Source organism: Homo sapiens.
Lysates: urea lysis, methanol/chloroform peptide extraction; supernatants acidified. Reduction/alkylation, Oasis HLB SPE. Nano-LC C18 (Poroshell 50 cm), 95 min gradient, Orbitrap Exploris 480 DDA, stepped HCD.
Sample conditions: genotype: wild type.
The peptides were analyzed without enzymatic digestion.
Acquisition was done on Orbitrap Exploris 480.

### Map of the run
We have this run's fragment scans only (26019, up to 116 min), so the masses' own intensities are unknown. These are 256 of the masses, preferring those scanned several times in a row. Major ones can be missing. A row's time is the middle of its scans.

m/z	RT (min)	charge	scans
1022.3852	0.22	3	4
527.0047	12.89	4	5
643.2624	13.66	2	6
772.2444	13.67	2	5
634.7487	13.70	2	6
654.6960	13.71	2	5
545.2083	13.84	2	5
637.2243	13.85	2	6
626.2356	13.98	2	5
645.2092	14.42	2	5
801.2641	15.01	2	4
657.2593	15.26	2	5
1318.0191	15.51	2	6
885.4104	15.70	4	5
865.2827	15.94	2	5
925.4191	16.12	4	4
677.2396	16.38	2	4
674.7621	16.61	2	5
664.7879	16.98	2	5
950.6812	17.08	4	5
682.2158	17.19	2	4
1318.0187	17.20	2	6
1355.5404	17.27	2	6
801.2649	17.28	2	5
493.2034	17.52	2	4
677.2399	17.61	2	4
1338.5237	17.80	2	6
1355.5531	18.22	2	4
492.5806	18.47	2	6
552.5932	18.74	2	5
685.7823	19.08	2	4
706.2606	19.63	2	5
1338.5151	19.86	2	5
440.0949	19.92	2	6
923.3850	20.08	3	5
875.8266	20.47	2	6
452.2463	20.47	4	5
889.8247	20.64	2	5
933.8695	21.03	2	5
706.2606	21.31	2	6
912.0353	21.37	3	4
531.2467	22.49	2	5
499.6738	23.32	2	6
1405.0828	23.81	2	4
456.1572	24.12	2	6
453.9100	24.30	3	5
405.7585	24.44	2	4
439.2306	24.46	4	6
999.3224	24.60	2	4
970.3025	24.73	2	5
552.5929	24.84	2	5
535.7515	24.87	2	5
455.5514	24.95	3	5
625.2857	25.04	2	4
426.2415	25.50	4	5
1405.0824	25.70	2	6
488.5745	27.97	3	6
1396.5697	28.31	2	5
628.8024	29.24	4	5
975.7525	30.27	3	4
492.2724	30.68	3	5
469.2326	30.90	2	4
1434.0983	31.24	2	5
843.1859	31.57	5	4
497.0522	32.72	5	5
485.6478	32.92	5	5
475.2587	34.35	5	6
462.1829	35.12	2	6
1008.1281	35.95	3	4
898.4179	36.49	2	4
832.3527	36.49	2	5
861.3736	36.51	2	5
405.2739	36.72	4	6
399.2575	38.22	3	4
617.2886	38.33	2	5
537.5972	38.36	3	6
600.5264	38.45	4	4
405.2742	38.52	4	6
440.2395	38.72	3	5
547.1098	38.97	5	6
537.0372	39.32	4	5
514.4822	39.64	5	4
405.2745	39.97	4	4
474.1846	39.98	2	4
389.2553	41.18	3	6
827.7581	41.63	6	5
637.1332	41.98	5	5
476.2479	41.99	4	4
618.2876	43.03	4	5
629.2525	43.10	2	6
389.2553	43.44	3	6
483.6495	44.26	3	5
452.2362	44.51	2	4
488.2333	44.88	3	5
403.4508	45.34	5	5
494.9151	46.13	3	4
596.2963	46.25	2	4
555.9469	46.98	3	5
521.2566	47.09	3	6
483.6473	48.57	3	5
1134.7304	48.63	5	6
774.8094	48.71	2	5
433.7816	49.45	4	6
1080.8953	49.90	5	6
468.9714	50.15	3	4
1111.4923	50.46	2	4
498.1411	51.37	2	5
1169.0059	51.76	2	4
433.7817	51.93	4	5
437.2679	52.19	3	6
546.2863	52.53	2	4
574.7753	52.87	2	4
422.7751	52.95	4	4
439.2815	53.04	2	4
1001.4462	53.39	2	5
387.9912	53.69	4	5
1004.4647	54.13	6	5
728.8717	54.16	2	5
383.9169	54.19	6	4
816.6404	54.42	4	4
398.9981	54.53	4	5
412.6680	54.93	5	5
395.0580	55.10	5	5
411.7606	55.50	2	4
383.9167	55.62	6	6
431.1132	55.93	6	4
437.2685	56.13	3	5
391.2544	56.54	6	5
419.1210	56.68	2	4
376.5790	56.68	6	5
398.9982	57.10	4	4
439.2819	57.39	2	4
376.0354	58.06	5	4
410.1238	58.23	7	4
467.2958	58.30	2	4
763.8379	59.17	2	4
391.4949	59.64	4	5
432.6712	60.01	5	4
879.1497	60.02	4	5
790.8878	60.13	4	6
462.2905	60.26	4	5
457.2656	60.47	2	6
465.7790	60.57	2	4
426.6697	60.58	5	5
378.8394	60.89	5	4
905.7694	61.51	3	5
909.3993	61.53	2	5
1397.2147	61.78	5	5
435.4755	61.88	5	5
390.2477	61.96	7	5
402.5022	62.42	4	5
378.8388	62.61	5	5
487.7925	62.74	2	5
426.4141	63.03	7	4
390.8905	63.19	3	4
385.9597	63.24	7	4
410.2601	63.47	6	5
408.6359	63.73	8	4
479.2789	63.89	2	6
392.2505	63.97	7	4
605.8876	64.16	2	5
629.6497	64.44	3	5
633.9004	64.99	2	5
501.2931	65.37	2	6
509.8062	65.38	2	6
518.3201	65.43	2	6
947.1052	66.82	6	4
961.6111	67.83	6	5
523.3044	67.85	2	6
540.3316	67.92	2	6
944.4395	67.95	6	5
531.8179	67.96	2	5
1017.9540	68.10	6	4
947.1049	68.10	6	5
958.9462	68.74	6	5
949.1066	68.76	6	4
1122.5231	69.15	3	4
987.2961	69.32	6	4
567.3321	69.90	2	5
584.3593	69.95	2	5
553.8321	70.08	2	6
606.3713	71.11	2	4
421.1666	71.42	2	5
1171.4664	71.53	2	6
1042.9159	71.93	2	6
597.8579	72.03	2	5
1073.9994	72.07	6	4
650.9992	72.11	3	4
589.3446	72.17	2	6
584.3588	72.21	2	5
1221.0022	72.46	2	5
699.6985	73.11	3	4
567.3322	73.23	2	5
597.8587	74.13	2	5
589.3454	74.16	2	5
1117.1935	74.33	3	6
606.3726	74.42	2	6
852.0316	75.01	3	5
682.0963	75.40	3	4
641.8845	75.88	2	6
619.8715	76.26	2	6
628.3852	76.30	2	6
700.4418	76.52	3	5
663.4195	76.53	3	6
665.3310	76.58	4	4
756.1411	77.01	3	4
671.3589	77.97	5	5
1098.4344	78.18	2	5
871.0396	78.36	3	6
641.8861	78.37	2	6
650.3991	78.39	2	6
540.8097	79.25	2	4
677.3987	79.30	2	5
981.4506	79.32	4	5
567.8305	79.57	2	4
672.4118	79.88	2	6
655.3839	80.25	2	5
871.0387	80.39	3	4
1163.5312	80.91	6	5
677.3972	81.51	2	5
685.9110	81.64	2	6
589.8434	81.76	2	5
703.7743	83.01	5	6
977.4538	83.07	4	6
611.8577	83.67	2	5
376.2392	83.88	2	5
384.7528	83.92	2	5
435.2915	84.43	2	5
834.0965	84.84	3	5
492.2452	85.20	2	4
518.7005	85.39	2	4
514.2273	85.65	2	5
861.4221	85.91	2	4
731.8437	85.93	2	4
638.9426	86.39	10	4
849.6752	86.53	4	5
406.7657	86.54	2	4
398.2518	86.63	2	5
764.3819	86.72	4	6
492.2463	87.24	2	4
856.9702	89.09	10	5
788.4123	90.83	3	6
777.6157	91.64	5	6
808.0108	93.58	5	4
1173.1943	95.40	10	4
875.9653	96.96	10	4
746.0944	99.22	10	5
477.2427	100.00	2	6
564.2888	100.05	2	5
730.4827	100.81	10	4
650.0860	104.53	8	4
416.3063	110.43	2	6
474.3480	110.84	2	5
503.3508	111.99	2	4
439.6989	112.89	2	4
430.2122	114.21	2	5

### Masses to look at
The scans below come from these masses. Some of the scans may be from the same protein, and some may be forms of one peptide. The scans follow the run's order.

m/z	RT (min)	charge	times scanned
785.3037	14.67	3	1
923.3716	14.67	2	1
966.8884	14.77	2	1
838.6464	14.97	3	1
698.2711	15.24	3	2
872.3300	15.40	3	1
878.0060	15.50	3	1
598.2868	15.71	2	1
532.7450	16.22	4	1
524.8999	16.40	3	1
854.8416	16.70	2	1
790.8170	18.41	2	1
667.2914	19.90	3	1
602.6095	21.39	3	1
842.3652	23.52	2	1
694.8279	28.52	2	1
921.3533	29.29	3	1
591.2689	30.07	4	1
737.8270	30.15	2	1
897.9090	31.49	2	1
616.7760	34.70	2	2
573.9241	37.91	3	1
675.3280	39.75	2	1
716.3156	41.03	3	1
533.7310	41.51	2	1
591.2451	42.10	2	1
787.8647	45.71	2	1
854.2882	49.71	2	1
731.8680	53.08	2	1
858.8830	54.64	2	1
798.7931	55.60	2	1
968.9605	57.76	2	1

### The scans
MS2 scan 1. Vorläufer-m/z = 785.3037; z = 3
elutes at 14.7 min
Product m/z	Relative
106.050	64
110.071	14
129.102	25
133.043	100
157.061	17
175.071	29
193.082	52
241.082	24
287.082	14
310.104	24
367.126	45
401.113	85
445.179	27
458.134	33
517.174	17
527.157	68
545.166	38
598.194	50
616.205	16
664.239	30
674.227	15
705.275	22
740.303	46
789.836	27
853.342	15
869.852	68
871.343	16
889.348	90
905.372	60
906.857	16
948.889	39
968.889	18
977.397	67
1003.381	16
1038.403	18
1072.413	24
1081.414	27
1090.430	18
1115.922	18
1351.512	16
Matches: {"[Gln->pyro-Glu]-QEC[Carbamidomethyl]GSAC[Carbamidomethyl]VKTC[Carbamidomethyl]SNPQHSC[Carbamidomethyl]SSS": "99%"}
Explained peaks: 106.050 y1 | 110.071 immonium H | 133.043 immonium C(cam) | 175.071 y2-H2O | 193.082 y2 | 241.082 b2 | 401.113 b3 | 445.179 y8^2+ | 458.134 b4 | 517.174 a5 | 527.157 b5-H2O | 545.166 b5 | 598.194 b6-H2O | 616.205 b6 | 664.239 y6 | 705.275 y19^3+ | 740.303 y13^2+ | 789.836 y14^2+ | 869.852 y15^2+ | 871.343 y8-H2O | 889.348 y8 | 905.372 y16^2+ | 948.889 y17^2+ | 968.889 y18-NH3^2+ | 977.397 y18^2+ | 1072.413 y10-H2O | 1081.414 b19^2+ | 1090.430 y10 | 1115.922 b20-H2O^2+ | 1351.512 b12

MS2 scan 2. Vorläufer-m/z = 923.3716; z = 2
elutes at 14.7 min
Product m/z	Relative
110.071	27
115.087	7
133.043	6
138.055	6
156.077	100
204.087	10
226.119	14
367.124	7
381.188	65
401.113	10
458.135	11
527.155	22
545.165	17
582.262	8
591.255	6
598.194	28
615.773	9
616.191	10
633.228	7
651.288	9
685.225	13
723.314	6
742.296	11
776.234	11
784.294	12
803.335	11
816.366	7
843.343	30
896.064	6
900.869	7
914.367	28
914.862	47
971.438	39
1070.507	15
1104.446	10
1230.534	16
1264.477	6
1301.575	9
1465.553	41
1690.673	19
Compared with scan 1, this peptide measures about 508.16 Da lighter. The peaks in common include that scan's b3, b4 and b5. Shifted by that mass, divided by the ion's charge: scan 1's y6 to 156.077 (y1 here), y8 to 381.188 (y3 here), y10 to 582.262 (y5 here), y15^2+ to 615.773 (y10^2+ here), y16^2+ to 651.288 (y11^2+ here).
Matches: {"[Gln->pyro-Glu]-QEC[Carbamidomethyl]GSAC[Carbamidomethyl]VKTC[Carbamidomethyl]SNPQH": "99%"}
Explained peaks: 110.071 immonium H | 133.043 immonium C(cam) | 156.077 y1 | 226.119 internal PQ | 381.188 y3 | 401.113 b3 | 458.135 b4 | 527.155 b5-H2O | 545.165 b5 | 582.262 y5 | 598.194 b6-H2O | 615.773 y10^2+ | 651.288 y11^2+ | 723.314 y13^2+ | 742.296 y6 | 776.234 b7 | 803.335 y14^2+ | 843.343 y7 | 914.367 precursor-H2O^2+ | 914.862 precursor-NH3^2+ | 971.438 y8 | 1070.507 y9 | 1104.446 b10 | 1230.534 y10 | 1264.477 b11 | 1301.575 y11 | 1465.553 b13 | 1690.673 b15

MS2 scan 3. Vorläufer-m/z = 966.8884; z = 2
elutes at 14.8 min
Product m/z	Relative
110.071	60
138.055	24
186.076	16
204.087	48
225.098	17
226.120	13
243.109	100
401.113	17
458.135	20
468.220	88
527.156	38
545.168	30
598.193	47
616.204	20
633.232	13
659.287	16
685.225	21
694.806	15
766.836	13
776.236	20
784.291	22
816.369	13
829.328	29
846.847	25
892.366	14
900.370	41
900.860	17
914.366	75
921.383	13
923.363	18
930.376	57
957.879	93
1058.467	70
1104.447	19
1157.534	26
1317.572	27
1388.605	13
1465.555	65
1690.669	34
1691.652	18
Relative to scan 2, this peptide measures about 87.03 Da heavier. The peaks in common include that scan's b3, b4, b5, b7, b10, b13 and b15. Shifted by that mass: that scan's y1 to 243.109 (y2 here), y3 to 468.220 (y4 here), y6 to 829.328 (y7 here), y7 to 930.376 (y8 here), y8 to 1058.467 (y9 here).
Matches: {"[Gln->pyro-Glu]-QEC[Carbamidomethyl]GSAC[Carbamidomethyl]VKTC[Carbamidomethyl]SNPQHS": "99%"}
Explained peaks: 110.071 immonium H | 225.098 y2-H2O | 226.120 internal PQ | 243.109 y2 | 401.113 b3 | 458.135 b4 | 468.220 y4 | 527.156 b5-H2O | 545.168 b5 | 598.193 b6-H2O | 616.204 b6 | 659.287 y11^2+ | 694.806 y12^2+ | 766.836 y14^2+ | 776.236 b7 | 829.328 y7 | 846.847 y15^2+ | 914.366 b16^2+ | 930.376 y8 | 957.879 precursor-H2O^2+ | 1058.467 y9 | 1104.447 b10 | 1157.534 y10 | 1317.572 y11 | 1388.605 y12 | 1465.555 b13 | 1690.669 b15

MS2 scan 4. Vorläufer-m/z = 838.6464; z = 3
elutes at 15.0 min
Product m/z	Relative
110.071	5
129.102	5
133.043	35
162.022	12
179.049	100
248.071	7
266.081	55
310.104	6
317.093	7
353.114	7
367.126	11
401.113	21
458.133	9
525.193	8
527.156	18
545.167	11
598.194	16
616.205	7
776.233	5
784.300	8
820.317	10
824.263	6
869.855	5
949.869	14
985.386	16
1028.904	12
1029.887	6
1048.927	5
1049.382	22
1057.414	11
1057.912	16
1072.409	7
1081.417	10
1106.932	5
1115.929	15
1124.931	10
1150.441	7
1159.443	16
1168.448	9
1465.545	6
Against scan 1, this peptide measures about 160.03 Da heavier. Shared peaks include that scan's b3, b4, b5, b6 and b19^2+. Shifted by that mass, divided by the ion's charge: that scan's y1 to 266.081 (y2 here), y2 to 353.114 (y3 here), y6 to 824.263 (y7 here), y8 to 1049.382 (y9 here), y8^2+ to 525.193 (y9^2+ here).
Matches: {"[Gln->pyro-Glu]-QEC[Carbamidomethyl]GSAC[Carbamidomethyl]VKTC[Carbamidomethyl]SNPQHSC[Carbamidomethyl]SSSC[Carbamidomethyl]": "99%"}
Explained peaks: 110.071 immonium H | 133.043 immonium C(cam) | 179.049 y1 | 248.071 y2-H2O | 266.081 y2 | 353.114 y3 | 401.113 b3 | 458.133 b4 | 525.193 y9^2+ | 527.156 b5-H2O | 545.167 b5 | 598.194 b6-H2O | 616.205 b6 | 776.233 b7 | 820.317 y14^2+ | 824.263 y7 | 869.855 y15^2+ | 949.869 y16^2+ | 985.386 y17^2+ | 1028.904 y18^2+ | 1049.382 y9 | 1057.414 y19^2+ | 1057.912 y19^2+ M+1 | 1072.409 b19-H2O^2+ | 1081.417 b19^2+ | 1115.929 b20-H2O^2+ | 1124.931 b20^2+ | 1159.443 b21-H2O^2+ | 1168.448 b21^2+ | 1465.545 b13

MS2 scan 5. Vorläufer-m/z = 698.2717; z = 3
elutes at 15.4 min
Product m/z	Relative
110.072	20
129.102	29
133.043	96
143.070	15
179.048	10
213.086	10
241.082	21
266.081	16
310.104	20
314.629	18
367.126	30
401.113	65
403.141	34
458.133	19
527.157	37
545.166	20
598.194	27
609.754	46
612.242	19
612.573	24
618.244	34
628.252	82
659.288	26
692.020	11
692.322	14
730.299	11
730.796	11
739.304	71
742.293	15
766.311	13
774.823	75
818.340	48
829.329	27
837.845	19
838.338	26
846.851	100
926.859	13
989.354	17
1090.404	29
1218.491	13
Relative to scan 3, this peptide measures about 160.03 Da heavier. The peaks in common include that scan's b3, b4 and b5. Moved by the same mass: scan 3's y2 to 403.141 (y3 here), y4 to 628.252 (y5 here), y7 to 989.354 (y8 here), y8 to 1090.404 (y9 here), y9 to 1218.491 (y10 here).
Matches: {"[Gln->pyro-Glu]-QEC[Carbamidomethyl]GSAC[Carbamidomethyl]VKTC[Carbamidomethyl]SNPQHSC[Carbamidomethyl]": "99%"}
Explained peaks: 110.072 immonium H | 133.043 immonium C(cam) | 179.048 y1 | 213.086 a2 | 241.082 b2 | 266.081 y2 | 314.629 y5^2+ | 401.113 b3 | 403.141 y3 | 458.133 b4 | 527.157 b5-H2O | 545.166 b5 | 598.194 b6-H2O | 609.754 y10^2+ | 618.244 y16^3+ | 628.252 y5 | 659.288 y11^2+ | 730.299 y12-H2O^2+ | 730.796 y12-NH3^2+ | 739.304 y12^2+ | 742.293 y6 | 766.311 y13-NH3^2+ | 774.823 y13^2+ | 818.340 y14^2+ | 829.329 y7 | 837.845 y15-H2O^2+ | 838.338 y15-NH3^2+ | 846.851 y15^2+ | 926.859 y16^2+ | 989.354 y8 | 1090.404 y9 | 1218.491 y10

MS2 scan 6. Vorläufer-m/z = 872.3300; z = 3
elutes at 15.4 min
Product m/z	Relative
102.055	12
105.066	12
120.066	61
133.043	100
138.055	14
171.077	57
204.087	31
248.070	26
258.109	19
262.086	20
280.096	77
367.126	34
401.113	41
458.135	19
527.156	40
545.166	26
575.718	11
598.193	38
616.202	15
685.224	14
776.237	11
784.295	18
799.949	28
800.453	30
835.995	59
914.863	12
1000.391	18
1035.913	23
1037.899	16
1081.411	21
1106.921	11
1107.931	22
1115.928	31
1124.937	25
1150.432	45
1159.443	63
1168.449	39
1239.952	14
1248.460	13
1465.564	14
Against scan 4, the neutral mass is about 101.05 Da heavier. The peaks in common include scan 4's b4, b5, b6, b7, b13, b19^2+, b20^2+ and b21^2+. Shifted by that mass, divided by the ion's charge: that scan's y1 to 280.096 (y2 here), y2 to 367.126 (y3 here), y9 to 1150.432 (y10 here), y9^2+ to 575.718 (y10^2+ here), y16^2+ to 1000.391 (y17^2+ here).
Matches: {"[Gln->pyro-Glu]-QEC[Carbamidomethyl]GSAC[Carbamidomethyl]VKTC[Carbamidomethyl]SNPQHSC[Carbamidomethyl]SSSC[Carbamidomethyl]T": "99%"}
Explained peaks: 102.055 y1-H2O | 120.066 y1 | 133.043 immonium C(cam) | 248.070 internal C[Carbamidomethyl]S | 262.086 y2-H2O | 280.096 y2 | 367.126 y3 | 401.113 b3 | 458.135 b4 | 527.156 b5-H2O | 545.166 b5 | 575.718 y10^2+ | 598.193 b6-H2O | 616.202 b6 | 776.237 b7 | 1000.391 y17^2+ | 1035.913 y18^2+ | 1037.899 b18^2+ | 1081.411 b19^2+ | 1107.931 y20^2+ | 1115.928 b20-H2O^2+ | 1124.937 b20^2+ | 1150.432 y10 | 1159.443 b21-H2O^2+ | 1168.449 b21^2+ | 1239.952 b22-NH3^2+ | 1248.460 b22^2+ | 1465.564 b13

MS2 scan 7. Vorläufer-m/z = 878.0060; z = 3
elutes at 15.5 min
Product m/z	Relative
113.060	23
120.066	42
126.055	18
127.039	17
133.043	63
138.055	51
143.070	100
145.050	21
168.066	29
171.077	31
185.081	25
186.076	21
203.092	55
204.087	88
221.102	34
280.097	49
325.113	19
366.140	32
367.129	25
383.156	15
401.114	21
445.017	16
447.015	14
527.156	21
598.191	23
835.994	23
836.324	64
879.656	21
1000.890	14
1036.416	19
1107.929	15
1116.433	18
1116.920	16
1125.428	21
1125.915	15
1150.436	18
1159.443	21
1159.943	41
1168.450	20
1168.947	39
Compared with scan 6, the neutral mass is about 17.03 Da heavier. Shared peaks include scan 6's y1, y2, y3, y10 and y20^2+.
Matches: {"QEC[Carbamidomethyl]GSAC[Carbamidomethyl]VKTC[Carbamidomethyl]SNPQHSC[Carbamidomethyl]SSSC[Carbamidomethyl]T": "60%", "another sequence or form": "40%"}
Explained peaks: 120.066 y1 | 133.043 immonium C(cam) | 280.097 y2 | 367.129 y3 | 401.114 b3-NH3 | 1107.929 y20^2+ | 1150.436 y10 | 1168.450 b21-NH3^2+ | 1168.947 b21-NH3^2+ M+1

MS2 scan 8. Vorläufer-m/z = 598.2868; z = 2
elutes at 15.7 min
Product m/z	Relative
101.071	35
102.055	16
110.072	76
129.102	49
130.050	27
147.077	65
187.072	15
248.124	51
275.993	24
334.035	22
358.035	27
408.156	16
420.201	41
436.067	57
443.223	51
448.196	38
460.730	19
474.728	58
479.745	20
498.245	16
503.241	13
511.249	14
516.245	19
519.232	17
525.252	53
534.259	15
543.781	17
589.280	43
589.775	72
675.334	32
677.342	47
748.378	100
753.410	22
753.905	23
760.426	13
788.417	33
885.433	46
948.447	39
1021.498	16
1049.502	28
Matches: {"[Gln->pyro-Glu]-QAQHARIC[Carbamidomethyl]TQ": "99%"}
Explained peaks: 101.071 immonium Q | 110.072 immonium H | 130.050 y1-NH3 | 147.077 y1 | 248.124 y2 | 408.156 y3 | 420.201 a4 | 443.223 y7^2+ | 448.196 b4 | 474.728 b8^2+ | 498.245 y8-H2O^2+ | 516.245 b9-H2O^2+ | 519.232 b5 | 525.252 b9^2+ | 534.259 y9-NH3^2+ | 589.280 precursor-H2O^2+ | 589.775 precursor-NH3^2+ | 675.334 b6 | 677.342 y5 | 748.378 y6 | 760.426 a7 | 788.417 b7 | 885.433 y7 | 948.447 b8 | 1021.498 a9 | 1049.502 b9

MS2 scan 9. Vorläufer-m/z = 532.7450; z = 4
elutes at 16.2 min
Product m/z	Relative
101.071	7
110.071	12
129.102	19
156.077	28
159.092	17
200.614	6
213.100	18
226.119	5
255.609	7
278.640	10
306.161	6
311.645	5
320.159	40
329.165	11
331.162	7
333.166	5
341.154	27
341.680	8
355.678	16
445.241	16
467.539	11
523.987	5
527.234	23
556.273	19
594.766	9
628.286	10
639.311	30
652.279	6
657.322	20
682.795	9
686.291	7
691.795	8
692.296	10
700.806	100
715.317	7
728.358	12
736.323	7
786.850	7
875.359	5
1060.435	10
Matches: {"KDSPQTAPDKGQC[Carbamidomethyl]STWGAGH": "99%"}
Explained peaks: 101.071 immonium Q | 110.071 immonium H | 156.077 y1 | 159.092 immonium W | 213.100 y2 | 226.119 b2-H2O | 278.640 b5^2+ | 320.159 b6-H2O^2+ | 329.165 b6^2+ | 331.162 b3 | 341.154 y4 | 355.678 b7-H2O^2+ | 467.539 y13^3+ | 527.234 y5 | 556.273 b5 | 594.766 y11^2+ | 628.286 y6 | 639.311 b6-H2O | 652.279 y12^2+ | 657.322 b6 | 686.291 internal PDKGQC[Carbamidomethyl] | 691.795 y13-H2O^2+ | 692.296 y13-NH3^2+ | 700.806 y13^2+ | 715.317 y7 | 728.358 b7 | 736.323 y14^2+ | 786.850 y15^2+ | 1060.435 y10

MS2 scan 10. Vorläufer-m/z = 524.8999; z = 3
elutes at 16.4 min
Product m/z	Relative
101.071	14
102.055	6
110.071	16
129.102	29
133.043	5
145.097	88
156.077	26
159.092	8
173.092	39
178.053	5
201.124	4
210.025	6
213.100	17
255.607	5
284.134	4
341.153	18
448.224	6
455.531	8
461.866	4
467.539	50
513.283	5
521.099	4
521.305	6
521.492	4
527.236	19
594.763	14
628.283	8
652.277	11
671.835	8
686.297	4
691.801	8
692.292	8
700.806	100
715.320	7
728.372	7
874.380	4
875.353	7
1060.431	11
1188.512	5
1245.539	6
Relative to scan 9, this peptide measures about 555.27 Da lighter. The peaks in common include scan 9's y5, y6, y7, y10, y11^2+, y12^2+, y13^2+ and y13^3+.
Matches: {"TAPDKGQC[Carbamidomethyl]STWGAGH": "99%"}
Explained peaks: 101.071 immonium Q | 110.071 immonium H | 133.043 immonium C(cam) | 145.097 a2 | 156.077 y1 | 159.092 immonium W | 173.092 b2 | 213.100 y2 | 284.134 y3 | 341.153 y4 | 467.539 y13^3+ | 527.236 y5 | 594.763 y11^2+ | 628.283 y6 | 652.277 y12^2+ | 686.297 internal PDKGQC[Carbamidomethyl] | 691.801 y13-H2O^2+ | 692.292 y13-NH3^2+ | 700.806 y13^2+ | 715.320 y7 | 875.353 y8 | 1060.431 y10 | 1188.512 y11

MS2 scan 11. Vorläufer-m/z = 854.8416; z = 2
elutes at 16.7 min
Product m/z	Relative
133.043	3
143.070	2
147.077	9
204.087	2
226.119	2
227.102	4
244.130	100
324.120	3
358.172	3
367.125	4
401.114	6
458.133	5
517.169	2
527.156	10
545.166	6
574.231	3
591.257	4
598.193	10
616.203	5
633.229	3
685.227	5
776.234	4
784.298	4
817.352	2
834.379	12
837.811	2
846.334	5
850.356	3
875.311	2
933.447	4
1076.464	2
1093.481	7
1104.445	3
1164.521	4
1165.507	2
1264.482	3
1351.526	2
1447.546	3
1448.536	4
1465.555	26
Against scan 2, the neutral mass is about 137.06 Da lighter. Recurring here: scan 2's b3, b4, b5, b7, b10, b11 and b13. Shifted by that mass: scan 2's y3 to 244.130 (y2 here), y8 to 834.379 (y7 here), y9 to 933.447 (y8 here), y10 to 1093.481 (y9 here), y11 to 1164.521 (y10 here).
Matches: {"[Gln->pyro-Glu]-QEC[Carbamidomethyl]GSAC[Carbamidomethyl]VKTC[Carbamidomethyl]SNPQ": "99%"}
Explained peaks: 133.043 immonium C(cam) | 147.077 y1 | 226.119 y2-H2O | 227.102 y2-NH3 | 244.130 y2 | 358.172 y3 | 401.114 b3 | 458.133 b4 | 517.169 a5 | 527.156 b5-H2O | 545.166 b5 | 598.193 b6-H2O | 616.203 b6 | 776.234 b7 | 817.352 y7-NH3 | 834.379 y7 | 846.334 precursor-NH3^2+ | 875.311 b8 | 933.447 y8 | 1076.464 y9-NH3 | 1093.481 y9 | 1104.445 b10 | 1164.521 y10 | 1264.482 b11 | 1447.546 b13-H2O | 1448.536 b13-NH3 | 1465.555 b13

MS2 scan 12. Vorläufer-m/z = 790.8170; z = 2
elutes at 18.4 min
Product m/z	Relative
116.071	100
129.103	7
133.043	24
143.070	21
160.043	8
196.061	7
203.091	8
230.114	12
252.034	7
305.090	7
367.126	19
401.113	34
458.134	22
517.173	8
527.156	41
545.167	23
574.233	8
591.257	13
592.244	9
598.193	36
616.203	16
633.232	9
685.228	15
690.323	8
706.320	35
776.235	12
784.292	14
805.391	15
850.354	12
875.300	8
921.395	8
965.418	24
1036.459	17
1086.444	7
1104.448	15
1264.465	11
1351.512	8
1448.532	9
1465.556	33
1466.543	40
Relative to scan 11, the neutral mass is about 128.05 Da lighter. Shared peaks include that scan's b3, b4, b5, b6, b7, b8, b10 and b13. Moved by the same mass: scan 11's y7 to 706.320 (y6 here), y8 to 805.391 (y7 here), y9 to 965.418 (y8 here), y10 to 1036.459 (y9 here).
Matches: {"[Gln->pyro-Glu]-QEC[Carbamidomethyl]GSAC[Carbamidomethyl]VKTC[Carbamidomethyl]SNP": "90%"}
Explained peaks: 116.071 y1 | 133.043 immonium C(cam) | 230.114 y2 | 305.090 internal C[Carbamidomethyl]GS | 401.113 b3 | 458.134 b4 | 517.173 a5 | 527.156 b5-H2O | 545.167 b5 | 598.193 b6-H2O | 616.203 b6 | 706.320 y6 | 776.235 b7 | 805.391 y7 | 875.300 b8 | 965.418 y8 | 1036.459 y9 | 1086.444 b10-H2O | 1104.448 b10 | 1351.512 b12 | 1448.532 b13-NH3 | 1465.556 b13

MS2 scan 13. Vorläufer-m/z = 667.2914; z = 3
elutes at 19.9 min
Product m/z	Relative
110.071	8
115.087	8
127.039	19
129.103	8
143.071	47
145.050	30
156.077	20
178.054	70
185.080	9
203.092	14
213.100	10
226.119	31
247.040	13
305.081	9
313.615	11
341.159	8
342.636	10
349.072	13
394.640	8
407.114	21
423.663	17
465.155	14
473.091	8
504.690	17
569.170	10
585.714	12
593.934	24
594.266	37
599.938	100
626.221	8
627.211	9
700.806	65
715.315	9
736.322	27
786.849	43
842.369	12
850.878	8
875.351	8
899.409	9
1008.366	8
Compared with scan 9, this peptide measures about 128.10 Da lighter. Shared peaks include scan 9's y1, y2, y4, y7, y13^2+, y14^2+ and y15^2+.
Matches: {"DSPQTAPDKGQC[Carbamidomethyl]STWGAGH": "99%"}
Explained peaks: 110.071 immonium H | 156.077 y1 | 213.100 y2 | 341.159 y4 | 599.938 y17^3+ | 700.806 y13^2+ | 715.315 y7 | 736.322 y14^2+ | 786.849 y15^2+ | 842.369 y16-NH3^2+ | 850.878 y16^2+ | 875.351 y8 | 899.409 y17^2+

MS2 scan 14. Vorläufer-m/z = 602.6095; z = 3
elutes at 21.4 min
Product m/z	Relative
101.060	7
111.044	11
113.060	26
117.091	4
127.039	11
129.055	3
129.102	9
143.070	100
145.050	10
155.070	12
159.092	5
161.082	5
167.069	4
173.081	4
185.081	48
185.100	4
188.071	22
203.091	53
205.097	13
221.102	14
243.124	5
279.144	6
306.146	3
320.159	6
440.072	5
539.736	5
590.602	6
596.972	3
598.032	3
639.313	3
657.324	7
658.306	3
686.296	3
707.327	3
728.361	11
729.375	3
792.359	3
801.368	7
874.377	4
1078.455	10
Compared with scan 9, this peptide measures about 322.14 Da lighter. Recurring here: scan 9's b6 and b7. Shifted by that mass, divided by the ion's charge: that scan's y5 to 205.097 (y1 here), y6 to 306.146 (y2 here), y13^2+ to 539.736 (y9^2+ here).
Matches: {"KDSPQTAPDKGQC[Carbamidomethyl]STW": "90%"}
Explained peaks: 159.092 immonium W | 205.097 y1 | 306.146 y2 | 320.159 b6-H2O^2+ | 539.736 y9^2+ | 639.313 b6-H2O | 657.324 b6 | 707.327 b13^2+ | 728.361 b7 | 792.359 b15-H2O^2+ | 801.368 b15^2+ | 1078.455 y9

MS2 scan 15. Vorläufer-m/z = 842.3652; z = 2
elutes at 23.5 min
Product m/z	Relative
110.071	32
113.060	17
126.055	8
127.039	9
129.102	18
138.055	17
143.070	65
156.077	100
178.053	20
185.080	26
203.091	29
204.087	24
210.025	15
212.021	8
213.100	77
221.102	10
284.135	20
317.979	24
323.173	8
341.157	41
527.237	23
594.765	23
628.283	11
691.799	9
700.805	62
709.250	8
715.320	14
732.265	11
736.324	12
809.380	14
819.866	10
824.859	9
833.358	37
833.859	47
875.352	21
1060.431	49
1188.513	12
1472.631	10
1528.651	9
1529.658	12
Against scan 10, this peptide measures about 111.04 Da heavier. Shared peaks include that scan's y4, y5, y6, y7, y8, y10, y11 and y11^2+.
Matches: {"[Gln->pyro-Glu]-QTAPDKGQC[Carbamidomethyl]STWGAGH": "99%"}
Explained peaks: 110.071 immonium H | 156.077 y1 | 213.100 y2 | 284.135 y3 | 341.157 y4 | 527.237 y5 | 594.765 y11^2+ | 628.283 y6 | 691.799 b13-H2O^2+ | 700.805 b13^2+ | 715.320 y7 | 736.324 b14^2+ | 809.380 b8 | 833.358 precursor-H2O^2+ | 833.859 precursor-NH3^2+ | 875.352 y8 | 1060.431 y10 | 1188.513 y11 | 1528.651 b15 | 1529.658 b15 M+1

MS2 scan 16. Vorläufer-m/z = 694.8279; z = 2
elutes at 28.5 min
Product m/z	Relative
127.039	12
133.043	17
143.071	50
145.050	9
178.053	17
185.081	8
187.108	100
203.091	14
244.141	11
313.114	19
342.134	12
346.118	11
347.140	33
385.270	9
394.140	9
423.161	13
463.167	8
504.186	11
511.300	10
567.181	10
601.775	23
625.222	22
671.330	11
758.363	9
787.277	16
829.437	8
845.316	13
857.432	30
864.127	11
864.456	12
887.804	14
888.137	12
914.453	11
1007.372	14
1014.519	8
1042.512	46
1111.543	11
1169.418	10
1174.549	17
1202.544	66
Matches: {"RSPGLC[Carbamidomethyl]SVGQC[Carbamidomethyl]PA": "99%"}
Explained peaks: 133.043 immonium C(cam) | 187.108 y2 | 244.141 b2 | 346.118 internal GQC[Carbamidomethyl] | 347.140 y3 | 511.300 b5 | 601.775 b11^2+ | 671.330 b6 | 758.363 b7 | 829.437 a8 | 857.432 b8 | 914.453 b9 | 1014.519 a10 | 1042.512 b10 | 1174.549 a11 | 1202.544 b11

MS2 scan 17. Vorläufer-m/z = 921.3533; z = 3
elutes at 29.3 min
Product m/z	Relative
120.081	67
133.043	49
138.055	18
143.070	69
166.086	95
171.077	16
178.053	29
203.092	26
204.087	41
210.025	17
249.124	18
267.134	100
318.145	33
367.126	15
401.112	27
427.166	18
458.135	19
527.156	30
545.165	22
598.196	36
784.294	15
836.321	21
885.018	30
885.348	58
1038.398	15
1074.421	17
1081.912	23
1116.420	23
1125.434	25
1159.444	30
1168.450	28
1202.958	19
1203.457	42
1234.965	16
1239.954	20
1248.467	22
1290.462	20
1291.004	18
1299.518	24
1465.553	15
Against scan 6, the neutral mass is about 147.07 Da heavier. Recurring here: scan 6's b3, b4, b5, b13, b21^2+ and b22^2+. Shifted by that mass: scan 6's y1 to 267.134 (y2 here), y2 to 427.166 (y3 here).
Matches: {"[Gln->pyro-Glu]-QEC[Carbamidomethyl]GSAC[Carbamidomethyl]VKTC[Carbamidomethyl]SNPQHSC[Carbamidomethyl]SSSC[Carbamidomethyl]TF": "90%"}
Explained peaks: 120.081 immonium F | 133.043 immonium C(cam) | 166.086 y1 | 249.124 y2-H2O | 267.134 y2 | 401.112 b3 | 427.166 y3 | 458.135 b4 | 527.156 b5-H2O | 545.165 b5 | 598.196 b6-H2O | 1116.420 b20-NH3^2+ | 1159.444 b21-H2O^2+ | 1168.450 b21^2+ | 1239.954 b22-NH3^2+ | 1248.467 b22^2+ | 1290.462 b23-NH3^2+ | 1465.553 b13

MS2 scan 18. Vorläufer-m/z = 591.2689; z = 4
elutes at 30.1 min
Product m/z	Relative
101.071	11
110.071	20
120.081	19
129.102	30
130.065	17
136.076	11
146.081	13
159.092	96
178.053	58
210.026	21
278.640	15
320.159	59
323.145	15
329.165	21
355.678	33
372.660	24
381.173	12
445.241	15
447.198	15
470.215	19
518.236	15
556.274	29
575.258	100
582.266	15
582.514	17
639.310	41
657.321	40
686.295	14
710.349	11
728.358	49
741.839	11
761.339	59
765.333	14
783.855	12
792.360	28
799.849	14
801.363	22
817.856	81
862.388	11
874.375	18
Relative to scan 9, the neutral mass is about 234.10 Da heavier. Recurring here: scan 9's b5, b5^2+, b6, b6^2+ and b7. Shifted by that mass, divided by the ion's charge: that scan's y2 to 447.198 (y4 here), y4 to 575.258 (y6 here), y5 to 761.339 (y7 here), y6 to 862.388 (y8 here), y13^2+ to 817.856 (y15^2+ here).
Matches: {"KDSPQTAPDKGQC[Carbamidomethyl]STWGAGHFS": "90%"}
Explained peaks: 101.071 immonium Q | 110.071 immonium H | 120.081 immonium F | 159.092 immonium W | 278.640 b5^2+ | 320.159 b6-H2O^2+ | 323.145 internal GAGH | 329.165 b6^2+ | 355.678 b7-H2O^2+ | 381.173 y7^2+ | 447.198 y4 | 518.236 y5 | 556.274 b5 | 575.258 y6 | 639.310 b6-H2O | 657.321 b6 | 686.295 internal PDKGQC[Carbamidomethyl] | 710.349 b7-H2O | 728.358 b7 | 741.839 b14-H2O^2+ | 761.339 y7 | 792.360 b15-H2O^2+ | 801.363 b15^2+ | 817.856 y15^2+ | 862.388 y8

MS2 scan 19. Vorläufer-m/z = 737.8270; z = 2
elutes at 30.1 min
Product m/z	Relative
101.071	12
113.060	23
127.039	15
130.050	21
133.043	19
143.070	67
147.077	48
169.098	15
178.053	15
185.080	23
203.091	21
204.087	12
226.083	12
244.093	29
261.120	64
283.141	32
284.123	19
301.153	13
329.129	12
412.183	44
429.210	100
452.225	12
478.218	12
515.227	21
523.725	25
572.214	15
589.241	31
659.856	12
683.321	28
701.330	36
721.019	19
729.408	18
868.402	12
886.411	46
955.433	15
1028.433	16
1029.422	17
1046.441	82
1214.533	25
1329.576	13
Matches: {"SPGLC[Carbamidomethyl]SVGQC[Carbamidomethyl]PANQ": "90%"}
Explained peaks: 101.071 immonium Q | 130.050 y1-NH3 | 133.043 immonium C(cam) | 147.077 y1 | 169.098 internal PA | 244.093 y2-NH3 | 261.120 y2 | 283.141 internal PAN | 329.129 internal C[Carbamidomethyl]PA | 412.183 y4-NH3 | 429.210 y4 | 515.227 b5 | 572.214 y5-NH3 | 589.241 y5 | 683.321 b7-H2O | 701.330 b7 | 868.402 b9-H2O | 886.411 b9 | 1028.433 b10-H2O | 1029.422 b10-NH3 | 1046.441 b10 | 1214.533 b12

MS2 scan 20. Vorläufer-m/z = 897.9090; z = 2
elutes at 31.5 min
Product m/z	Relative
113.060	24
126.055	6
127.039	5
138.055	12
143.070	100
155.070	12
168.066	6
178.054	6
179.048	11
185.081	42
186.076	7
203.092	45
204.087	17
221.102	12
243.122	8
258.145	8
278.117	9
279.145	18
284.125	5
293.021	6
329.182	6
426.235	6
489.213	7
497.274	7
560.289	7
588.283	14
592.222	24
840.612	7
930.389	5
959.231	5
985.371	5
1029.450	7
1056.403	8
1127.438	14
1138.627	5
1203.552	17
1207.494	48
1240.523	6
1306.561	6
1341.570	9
Matches: {"APGEVTIAAC[Carbamidomethyl]QTC[Carbamidomethyl]RC[Carbamidomethyl]T": "90%"}
Explained peaks: 985.371 y7 | 1056.403 y8 | 1127.438 y9 | 1240.523 y10 | 1341.570 y11

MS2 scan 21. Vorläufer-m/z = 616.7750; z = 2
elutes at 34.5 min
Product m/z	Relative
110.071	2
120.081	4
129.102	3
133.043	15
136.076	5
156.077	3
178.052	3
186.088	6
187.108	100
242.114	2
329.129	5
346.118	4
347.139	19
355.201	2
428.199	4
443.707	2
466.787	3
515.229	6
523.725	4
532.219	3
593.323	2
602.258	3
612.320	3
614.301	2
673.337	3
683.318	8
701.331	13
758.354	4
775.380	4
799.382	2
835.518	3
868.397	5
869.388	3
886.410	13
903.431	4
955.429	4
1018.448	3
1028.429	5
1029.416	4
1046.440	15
Compared with scan 16, the neutral mass is about 156.11 Da lighter. Shared peaks include that scan's y2 and y3. Moved by the same mass: scan 16's b5 to 355.201 (b4 here), b6 to 515.229 (b5 here), b7 to 602.258 (b6 here), b8 to 701.331 (b7 here), b9 to 758.354 (b8 here).
Matches: {"SPGLC[Carbamidomethyl]SVGQC[Carbamidomethyl]PA": "99%"}
Explained peaks: 133.043 immonium C(cam) | 186.088 internal GQ | 187.108 y2 | 242.114 b3 | 329.129 y3-H2O | 346.118 internal GQC[Carbamidomethyl] | 347.139 y3 | 355.201 b4 | 428.199 internal PGLC[Carbamidomethyl] | 515.229 b5 | 532.219 y5 | 602.258 b6 | 614.301 internal PGLC[Carbamidomethyl]SV | 673.337 a7 | 683.318 b7-H2O | 701.331 b7 | 758.354 b8 | 868.397 b9-H2O | 869.388 b9-NH3 | 886.410 b9 | 1018.448 a10 | 1028.429 b10-H2O | 1029.416 b10-NH3 | 1046.440 b10

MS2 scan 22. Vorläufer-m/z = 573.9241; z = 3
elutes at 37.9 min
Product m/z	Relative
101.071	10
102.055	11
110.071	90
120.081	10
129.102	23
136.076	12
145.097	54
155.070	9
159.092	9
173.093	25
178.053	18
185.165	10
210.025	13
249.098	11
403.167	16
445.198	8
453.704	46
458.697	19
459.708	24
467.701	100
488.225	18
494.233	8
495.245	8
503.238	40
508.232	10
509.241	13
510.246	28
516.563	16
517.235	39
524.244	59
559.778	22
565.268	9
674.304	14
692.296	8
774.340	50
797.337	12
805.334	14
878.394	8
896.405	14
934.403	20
Compared with scan 10, this peptide measures about 147.07 Da heavier. Shared peaks include scan 10's b2. Shifted by that mass, divided by the ion's charge: scan 10's y4 to 488.225 (y5 here), y5 to 674.304 (y6 here), y13^2+ to 774.340 (y14^2+ here), y13^3+ to 516.563 (y14^3+ here).
Matches: {"TAPDKGQC[Carbamidomethyl]STWGAGHF": "60%", "another sequence or form": "40%"}
Explained peaks: 101.071 immonium Q | 110.071 immonium H | 120.081 immonium F | 145.097 a2 | 159.092 immonium W | 173.093 b2 | 488.225 y5 | 516.563 y14^3+ | 674.304 y6 | 774.340 y14^2+

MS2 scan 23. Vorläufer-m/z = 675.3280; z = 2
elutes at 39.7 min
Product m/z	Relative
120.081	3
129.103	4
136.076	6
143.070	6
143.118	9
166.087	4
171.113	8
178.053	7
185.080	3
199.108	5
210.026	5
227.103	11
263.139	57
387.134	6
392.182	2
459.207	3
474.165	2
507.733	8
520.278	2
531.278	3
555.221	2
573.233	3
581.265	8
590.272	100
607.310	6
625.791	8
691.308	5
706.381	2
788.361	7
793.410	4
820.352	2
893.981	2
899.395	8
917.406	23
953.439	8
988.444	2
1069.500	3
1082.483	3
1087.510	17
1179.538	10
Matches: {"VAPEC[Carbamidomethyl]SVSKEPF": "99%"}
Explained peaks: 120.081 immonium F | 143.118 a2 | 166.087 y1 | 171.113 b2 | 199.108 internal PE-CO | 227.103 internal PE | 263.139 y2 | 387.134 internal PEC[Carbamidomethyl] | 392.182 y3 | 474.165 internal PEC[Carbamidomethyl]S | 520.278 y4 | 573.233 internal PEC[Carbamidomethyl]SV | 581.265 y10-H2O^2+ | 590.272 y10^2+ | 607.310 y5 | 625.791 y11^2+ | 706.381 y6 | 793.410 y7 | 953.439 y8 | 1069.500 b10-H2O | 1082.483 y9 | 1087.510 b10 | 1179.538 y10

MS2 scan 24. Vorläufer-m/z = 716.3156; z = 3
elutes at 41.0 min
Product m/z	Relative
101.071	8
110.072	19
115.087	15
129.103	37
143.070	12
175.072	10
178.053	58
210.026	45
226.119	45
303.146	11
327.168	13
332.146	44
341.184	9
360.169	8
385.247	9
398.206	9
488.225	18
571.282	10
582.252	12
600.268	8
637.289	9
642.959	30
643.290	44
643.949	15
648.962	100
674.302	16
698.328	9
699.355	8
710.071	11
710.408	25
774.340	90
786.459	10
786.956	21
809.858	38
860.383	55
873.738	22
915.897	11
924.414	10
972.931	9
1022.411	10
Relative to scan 13, the neutral mass is about 147.07 Da heavier. Moved by the same mass, divided by the ion's charge: scan 13's y1 to 303.146 (y2 here), y2 to 360.169 (y3 here), y4 to 488.225 (y5 here), y8 to 1022.411 (y9 here), y13^2+ to 774.340 (y14^2+ here).
Matches: {"DSPQTAPDKGQC[Carbamidomethyl]STWGAGHF": "99%"}
Explained peaks: 101.071 immonium Q | 110.072 immonium H | 175.072 a2 | 303.146 y2 | 327.168 internal PQT | 341.184 internal PDK | 360.169 y3 | 398.206 internal PQTA | 488.225 y5 | 582.252 b6-H2O | 600.268 b6 | 643.290 b12^2+ | 648.962 y18^3+ | 674.302 y6 | 774.340 y14^2+ | 809.858 y15^2+ | 860.383 y16^2+ | 915.897 y17-NH3^2+ | 924.414 y17^2+ | 972.931 y18^2+ | 1022.411 y9

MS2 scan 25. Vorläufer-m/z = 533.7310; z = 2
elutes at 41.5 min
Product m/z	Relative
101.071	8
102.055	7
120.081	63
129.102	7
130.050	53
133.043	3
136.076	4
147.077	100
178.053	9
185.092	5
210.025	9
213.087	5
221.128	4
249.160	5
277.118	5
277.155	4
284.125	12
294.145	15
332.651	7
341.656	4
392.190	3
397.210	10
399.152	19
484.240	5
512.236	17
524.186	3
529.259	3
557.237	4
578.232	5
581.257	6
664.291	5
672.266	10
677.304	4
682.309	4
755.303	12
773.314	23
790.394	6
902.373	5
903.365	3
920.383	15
Matches: {"DPGEIC[Carbamidomethyl]TFQ": "99%"}
Explained peaks: 101.071 immonium Q | 102.055 immonium E | 120.081 immonium F | 130.050 y1-NH3 | 133.043 immonium C(cam) | 147.077 y1 | 185.092 a2 | 213.087 b2 | 277.118 y2-NH3 | 284.125 internal PGE | 294.145 y2 | 397.210 internal PGEI | 399.152 b4 | 484.240 a5 | 512.236 b5 | 557.237 internal PGEIC[Carbamidomethyl] | 672.266 b6 | 755.303 b7-H2O | 773.314 b7 | 902.373 b8-H2O | 920.383 b8

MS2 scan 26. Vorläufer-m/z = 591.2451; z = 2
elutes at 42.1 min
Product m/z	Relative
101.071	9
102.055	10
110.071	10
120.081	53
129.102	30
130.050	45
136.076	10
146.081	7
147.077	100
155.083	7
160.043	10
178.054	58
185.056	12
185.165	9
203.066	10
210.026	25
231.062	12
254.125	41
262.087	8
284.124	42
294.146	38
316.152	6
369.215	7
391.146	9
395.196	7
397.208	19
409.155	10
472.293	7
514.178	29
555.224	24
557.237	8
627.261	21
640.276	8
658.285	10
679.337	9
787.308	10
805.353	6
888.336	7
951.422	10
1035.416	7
Against scan 25, the neutral mass is about 115.03 Da heavier. Shared peaks include scan 25's y1 and y2. Moved by the same mass: scan 25's b4 to 514.178 (b5 here), b5 to 627.261 (b6 here), b6 to 787.308 (b7 here), b7 to 888.336 (b8 here), b8 to 1035.416 (b9 here).
Matches: {"DDPGEIC[Carbamidomethyl]TFQ": "99%"}
Explained peaks: 101.071 immonium Q | 102.055 immonium E | 120.081 immonium F | 130.050 y1-NH3 | 147.077 y1 | 155.083 internal PG | 203.066 a2 | 231.062 b2 | 262.087 internal C[Carbamidomethyl]T | 284.124 internal PGE | 294.146 y2 | 391.146 internal C[Carbamidomethyl]TF-H2O | 395.196 y3 | 397.208 internal PGEI | 409.155 internal C[Carbamidomethyl]TF | 514.178 b5 | 555.224 y4 | 557.237 internal PGEIC[Carbamidomethyl] | 627.261 b6 | 658.285 internal PGEIC[Carbamidomethyl]T | 787.308 b7 | 888.336 b8 | 951.422 y8 | 1035.416 b9

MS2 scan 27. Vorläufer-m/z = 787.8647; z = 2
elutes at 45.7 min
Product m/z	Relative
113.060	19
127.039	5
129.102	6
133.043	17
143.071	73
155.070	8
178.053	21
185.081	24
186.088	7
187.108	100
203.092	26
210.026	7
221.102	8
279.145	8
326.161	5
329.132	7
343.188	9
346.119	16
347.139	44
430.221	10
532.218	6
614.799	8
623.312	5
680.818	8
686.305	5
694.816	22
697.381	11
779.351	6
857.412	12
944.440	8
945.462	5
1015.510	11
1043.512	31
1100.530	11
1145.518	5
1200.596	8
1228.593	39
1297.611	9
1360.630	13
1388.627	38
Compared with scan 16, this peptide measures about 186.07 Da heavier. The peaks in common include scan 16's y2 and y3. Shifted by that mass: that scan's b2 to 430.221 (b3 here), b5 to 697.381 (b6 here), b6 to 857.412 (b7 here), b7 to 944.440 (b8 here), b8 to 1043.512 (b9 here).
Matches: {"WRSPGLC[Carbamidomethyl]SVGQC[Carbamidomethyl]PA": "75%", "RWSPGLC[Carbamidomethyl]SVGQC[Carbamidomethyl]PA": "20%"}
Explained peaks (first sequence): 133.043 immonium C(cam) | 186.088 internal GQ | 187.108 y2 | 326.161 b2-NH3 | 343.188 b2 | 346.119 internal GQC[Carbamidomethyl] | 347.139 y3 | 430.221 b3 | 532.218 y5 | 614.799 b11^2+ | 686.305 b12-NH3^2+ | 694.816 b12^2+ | 697.381 b6 | 779.351 precursor-NH3^2+ | 857.412 b7 | 944.440 b8 | 1015.510 a9 | 1043.512 b9 | 1100.530 b10 | 1145.518 y11 | 1200.596 a11 | 1228.593 b11 | 1360.630 a12 | 1388.627 b12

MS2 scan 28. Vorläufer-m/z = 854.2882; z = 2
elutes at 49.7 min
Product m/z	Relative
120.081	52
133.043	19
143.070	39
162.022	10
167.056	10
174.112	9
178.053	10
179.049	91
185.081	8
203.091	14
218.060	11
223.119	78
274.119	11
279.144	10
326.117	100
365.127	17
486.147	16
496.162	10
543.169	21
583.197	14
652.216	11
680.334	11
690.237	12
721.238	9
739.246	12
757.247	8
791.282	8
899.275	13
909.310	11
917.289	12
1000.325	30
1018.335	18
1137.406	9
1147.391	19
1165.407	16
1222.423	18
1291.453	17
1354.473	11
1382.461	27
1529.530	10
Matches: {"[Gln->pyro-Glu]-QHSC[Carbamidomethyl]SSSC[Carbamidomethyl]TFGC[Carbamidomethyl]FC[Carbamidomethyl]": "99%"}
Explained peaks: 120.081 immonium F | 133.043 immonium C(cam) | 179.049 y1 | 218.060 internal GC[Carbamidomethyl] | 326.117 y2 | 365.127 internal FGC[Carbamidomethyl] | 486.147 y3 | 496.162 b4 | 543.169 y4 | 583.197 b5 | 652.216 b6-H2O | 690.237 y5 | 739.246 b7-H2O | 791.282 y6 | 899.275 b8-H2O | 917.289 b8 | 1000.325 b9-H2O | 1018.335 b9 | 1137.406 a10 | 1147.391 b10-H2O | 1165.407 b10 | 1222.423 b11 | 1382.461 b12 | 1529.530 b13

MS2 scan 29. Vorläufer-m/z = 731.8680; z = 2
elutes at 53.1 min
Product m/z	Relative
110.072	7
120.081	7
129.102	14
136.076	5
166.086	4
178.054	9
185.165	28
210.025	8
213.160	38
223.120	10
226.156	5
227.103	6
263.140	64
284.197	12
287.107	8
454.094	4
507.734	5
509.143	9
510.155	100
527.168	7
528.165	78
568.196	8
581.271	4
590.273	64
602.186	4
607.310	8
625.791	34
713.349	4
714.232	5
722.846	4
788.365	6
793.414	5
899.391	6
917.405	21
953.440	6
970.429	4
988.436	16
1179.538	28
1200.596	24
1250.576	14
Compared with scan 23, the neutral mass is about 113.08 Da heavier. Shared peaks include scan 23's y1, y2, y5, y7, y8, y10, y10^2+ and y11^2+. Moved by the same mass: scan 23's b2 to 284.197 (b3 here), b10 to 1200.596 (b11 here).
Matches: {"LVAPEC[Carbamidomethyl]SVSKEPF": "99%"}
Explained peaks: 120.081 immonium F | 166.086 y1 | 185.165 a2 | 213.160 b2 | 227.103 internal PE | 263.140 y2 | 284.197 b3 | 581.271 y10-H2O^2+ | 590.273 y10^2+ | 607.310 y5 | 625.791 y11^2+ | 793.414 y7 | 953.440 y8 | 1179.538 y10 | 1200.596 b11 | 1250.576 y11

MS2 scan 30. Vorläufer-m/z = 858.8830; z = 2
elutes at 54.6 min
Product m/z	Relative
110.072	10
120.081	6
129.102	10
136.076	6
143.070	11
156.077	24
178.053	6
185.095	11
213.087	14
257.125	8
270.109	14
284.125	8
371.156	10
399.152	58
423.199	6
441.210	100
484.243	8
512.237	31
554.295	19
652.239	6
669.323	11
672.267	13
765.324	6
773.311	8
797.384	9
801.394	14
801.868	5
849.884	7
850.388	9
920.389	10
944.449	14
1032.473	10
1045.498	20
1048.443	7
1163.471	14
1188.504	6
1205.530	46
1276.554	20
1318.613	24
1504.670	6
Against scan 25, this peptide measures about 650.30 Da heavier. The peaks in common include that scan's b2, b4, b5, b6, b7 and b8. Shifted by that mass: scan 25's y1 to 797.384 (y7 here), y2 to 944.449 (y8 here).
Matches: {"DPGEIC[Carbamidomethyl]TFQDIPSTH": "98%"}
Explained peaks: 110.072 immonium H | 120.081 immonium F | 156.077 y1 | 185.095 a2 | 213.087 b2 | 257.125 y2 | 270.109 b3 | 284.125 internal PGE | 371.156 a4 | 399.152 b4 | 423.199 y4-H2O | 441.210 y4 | 484.243 a5 | 512.237 b5 | 554.295 y5 | 669.323 y6 | 672.267 b6 | 773.311 b7 | 797.384 y7 | 849.884 precursor-H2O^2+ | 850.388 precursor-H2O^2+ M+1 | 920.389 b8 | 944.449 y8 | 1045.498 y9 | 1048.443 b9 | 1163.471 b10 | 1188.504 y10-NH3 | 1205.530 y10 | 1276.554 b11 | 1318.613 y11 | 1504.670 y13

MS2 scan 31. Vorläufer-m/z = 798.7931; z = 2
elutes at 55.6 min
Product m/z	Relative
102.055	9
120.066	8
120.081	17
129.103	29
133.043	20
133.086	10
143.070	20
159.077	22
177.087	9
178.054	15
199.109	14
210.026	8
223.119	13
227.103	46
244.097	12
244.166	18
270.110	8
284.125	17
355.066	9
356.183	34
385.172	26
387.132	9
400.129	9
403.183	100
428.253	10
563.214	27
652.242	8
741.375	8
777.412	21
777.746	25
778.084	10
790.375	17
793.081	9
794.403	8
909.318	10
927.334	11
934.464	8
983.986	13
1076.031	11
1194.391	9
Matches: {"SSSC[Carbamidomethyl]TFGC[Carbamidomethyl]FC[Carbamidomethyl]PEGT": "90%"}
Explained peaks: 102.055 y1-H2O | 120.066 y1 | 120.081 immonium F | 133.043 immonium C(cam) | 159.077 y2-H2O | 177.087 y2 | 284.125 internal PEG | 385.172 y4-H2O | 387.132 internal C[Carbamidomethyl]PE | 403.183 y4 | 563.214 y5 | 652.242 b6-H2O | 909.318 y8-H2O | 927.334 y8

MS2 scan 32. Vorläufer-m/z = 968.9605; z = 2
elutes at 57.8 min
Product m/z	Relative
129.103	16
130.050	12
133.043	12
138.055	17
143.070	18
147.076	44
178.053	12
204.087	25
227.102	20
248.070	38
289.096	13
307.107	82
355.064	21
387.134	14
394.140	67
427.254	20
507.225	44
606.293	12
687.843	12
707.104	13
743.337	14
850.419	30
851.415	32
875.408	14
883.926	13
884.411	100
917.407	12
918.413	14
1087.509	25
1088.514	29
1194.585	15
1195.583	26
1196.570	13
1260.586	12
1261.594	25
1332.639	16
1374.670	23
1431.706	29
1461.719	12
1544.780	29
Against scan 23, the neutral mass is about 587.27 Da heavier. Shared peaks include that scan's b10. Moved by the same mass: scan 23's y2 to 850.419 (y7 here), y5 to 1194.585 (y10 here).
Matches: {"VAPEC[Carbamidomethyl]SVSKEPFVLSC[Carbamidomethyl]Q": "90%"}
Explained peaks: 130.050 y1-NH3 | 133.043 immonium C(cam) | 147.076 y1 | 289.096 y2-H2O | 307.107 y2 | 387.134 internal PEC[Carbamidomethyl] | 394.140 y3 | 507.225 y4 | 606.293 y5 | 743.337 b7 | 850.419 y7 | 851.415 y7 M+1 | 1087.509 b10 | 1088.514 b10 M+1 | 1194.585 y10

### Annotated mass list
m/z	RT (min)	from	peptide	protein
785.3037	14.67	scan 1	[Gln->pyro-Glu]-QEC[Carbamidomethyl]GSAC[Carbamidomethyl]VKTC[Carbamidomethyl]SNPQHSC[Carbamidomethyl]SSS	MUC6
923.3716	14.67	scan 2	[Gln->pyro-Glu]-QEC[Carbamidomethyl]GSAC[Carbamidomethyl]VKTC[Carbamidomethyl]SNPQH	MUC6
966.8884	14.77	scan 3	[Gln->pyro-Glu]-QEC[Carbamidomethyl]GSAC[Carbamidomethyl]VKTC[Carbamidomethyl]SNPQHS	MUC6
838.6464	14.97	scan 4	[Gln->pyro-Glu]-QEC[Carbamidomethyl]GSAC[Carbamidomethyl]VKTC[Carbamidomethyl]SNPQHSC[Carbamidomethyl]SSSC[Carbamidomethyl]	MUC6
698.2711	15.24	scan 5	[Gln->pyro-Glu]-QEC[Carbamidomethyl]GSAC[Carbamidomethyl]VKTC[Carbamidomethyl]SNPQHSC[Carbamidomethyl]	MUC6
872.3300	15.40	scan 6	[Gln->pyro-Glu]-QEC[Carbamidomethyl]GSAC[Carbamidomethyl]VKTC[Carbamidomethyl]SNPQHSC[Carbamidomethyl]SSSC[Carbamidomethyl]T	MUC6
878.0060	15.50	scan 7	QEC[Carbamidomethyl]GSAC[Carbamidomethyl]VKTC[Carbamidomethyl]SNPQHSC[Carbamidomethyl]SSSC[Carbamidomethyl]T (uncertain)	MUC6, if the peptide is right
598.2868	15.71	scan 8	[Gln->pyro-Glu]-QAQHARIC[Carbamidomethyl]TQ	MUC6
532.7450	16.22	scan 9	KDSPQTAPDKGQC[Carbamidomethyl]STWGAGH	MUC6
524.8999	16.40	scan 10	TAPDKGQC[Carbamidomethyl]STWGAGH	MUC6
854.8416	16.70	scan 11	[Gln->pyro-Glu]-QEC[Carbamidomethyl]GSAC[Carbamidomethyl]VKTC[Carbamidomethyl]SNPQ	MUC6
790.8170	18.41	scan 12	[Gln->pyro-Glu]-QEC[Carbamidomethyl]GSAC[Carbamidomethyl]VKTC[Carbamidomethyl]SNP	MUC6
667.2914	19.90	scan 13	DSPQTAPDKGQC[Carbamidomethyl]STWGAGH	MUC6
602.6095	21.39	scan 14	KDSPQTAPDKGQC[Carbamidomethyl]STW	MUC6
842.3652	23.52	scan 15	[Gln->pyro-Glu]-QTAPDKGQC[Carbamidomethyl]STWGAGH	MUC6
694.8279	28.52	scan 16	RSPGLC[Carbamidomethyl]SVGQC[Carbamidomethyl]PA	MUC6
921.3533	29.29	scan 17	[Gln->pyro-Glu]-QEC[Carbamidomethyl]GSAC[Carbamidomethyl]VKTC[Carbamidomethyl]SNPQHSC[Carbamidomethyl]SSSC[Carbamidomethyl]TF	MUC6
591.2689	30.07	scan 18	KDSPQTAPDKGQC[Carbamidomethyl]STWGAGHFS	MUC6
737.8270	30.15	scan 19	SPGLC[Carbamidomethyl]SVGQC[Carbamidomethyl]PANQ	MUC6
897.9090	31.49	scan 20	APGEVTIAAC[Carbamidomethyl]QTC[Carbamidomethyl]RC[Carbamidomethyl]T	MUC6
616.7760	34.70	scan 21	SPGLC[Carbamidomethyl]SVGQC[Carbamidomethyl]PA	MUC6
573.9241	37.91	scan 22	TAPDKGQC[Carbamidomethyl]STWGAGHF (uncertain)	MUC6, if the peptide is right
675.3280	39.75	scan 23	VAPEC[Carbamidomethyl]SVSKEPF	MUC6
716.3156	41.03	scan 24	DSPQTAPDKGQC[Carbamidomethyl]STWGAGHF	MUC6
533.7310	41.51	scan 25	DPGEIC[Carbamidomethyl]TFQ	MUC6
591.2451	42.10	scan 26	DDPGEIC[Carbamidomethyl]TFQ	MUC6
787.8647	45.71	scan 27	WRSPGLC[Carbamidomethyl]SVGQC[Carbamidomethyl]PA (uncertain)	MUC6, if the peptide is right
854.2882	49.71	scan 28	[Gln->pyro-Glu]-QHSC[Carbamidomethyl]SSSC[Carbamidomethyl]TFGC[Carbamidomethyl]FC[Carbamidomethyl]	MUC6
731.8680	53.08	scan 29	LVAPEC[Carbamidomethyl]SVSKEPF	MUC6
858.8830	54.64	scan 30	DPGEIC[Carbamidomethyl]TFQDIPSTH	MUC6
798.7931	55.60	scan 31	SSSC[Carbamidomethyl]TFGC[Carbamidomethyl]FC[Carbamidomethyl]PEGT	MUC6
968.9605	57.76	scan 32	VAPEC[Carbamidomethyl]SVSKEPFVLSC[Carbamidomethyl]Q	MUC6

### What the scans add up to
- Scans 1, 2, 3, 4, 5, 6, 8, 9, 10, 11, 12, 13, 14, 15, 16, 17, 18, 19, 20, 21, 23, 24, 25, 26, 28, 29, 30, 31 and 32: 29 peptides of Mucin-6 (MUC6, Q6W4X9). These scans cover residues 33-54, 207-222, 225-234, 238-255, 292-306, 309-340 and 367-382 of its 2439 residues. Scans 7, 22 and 27 may belong here too.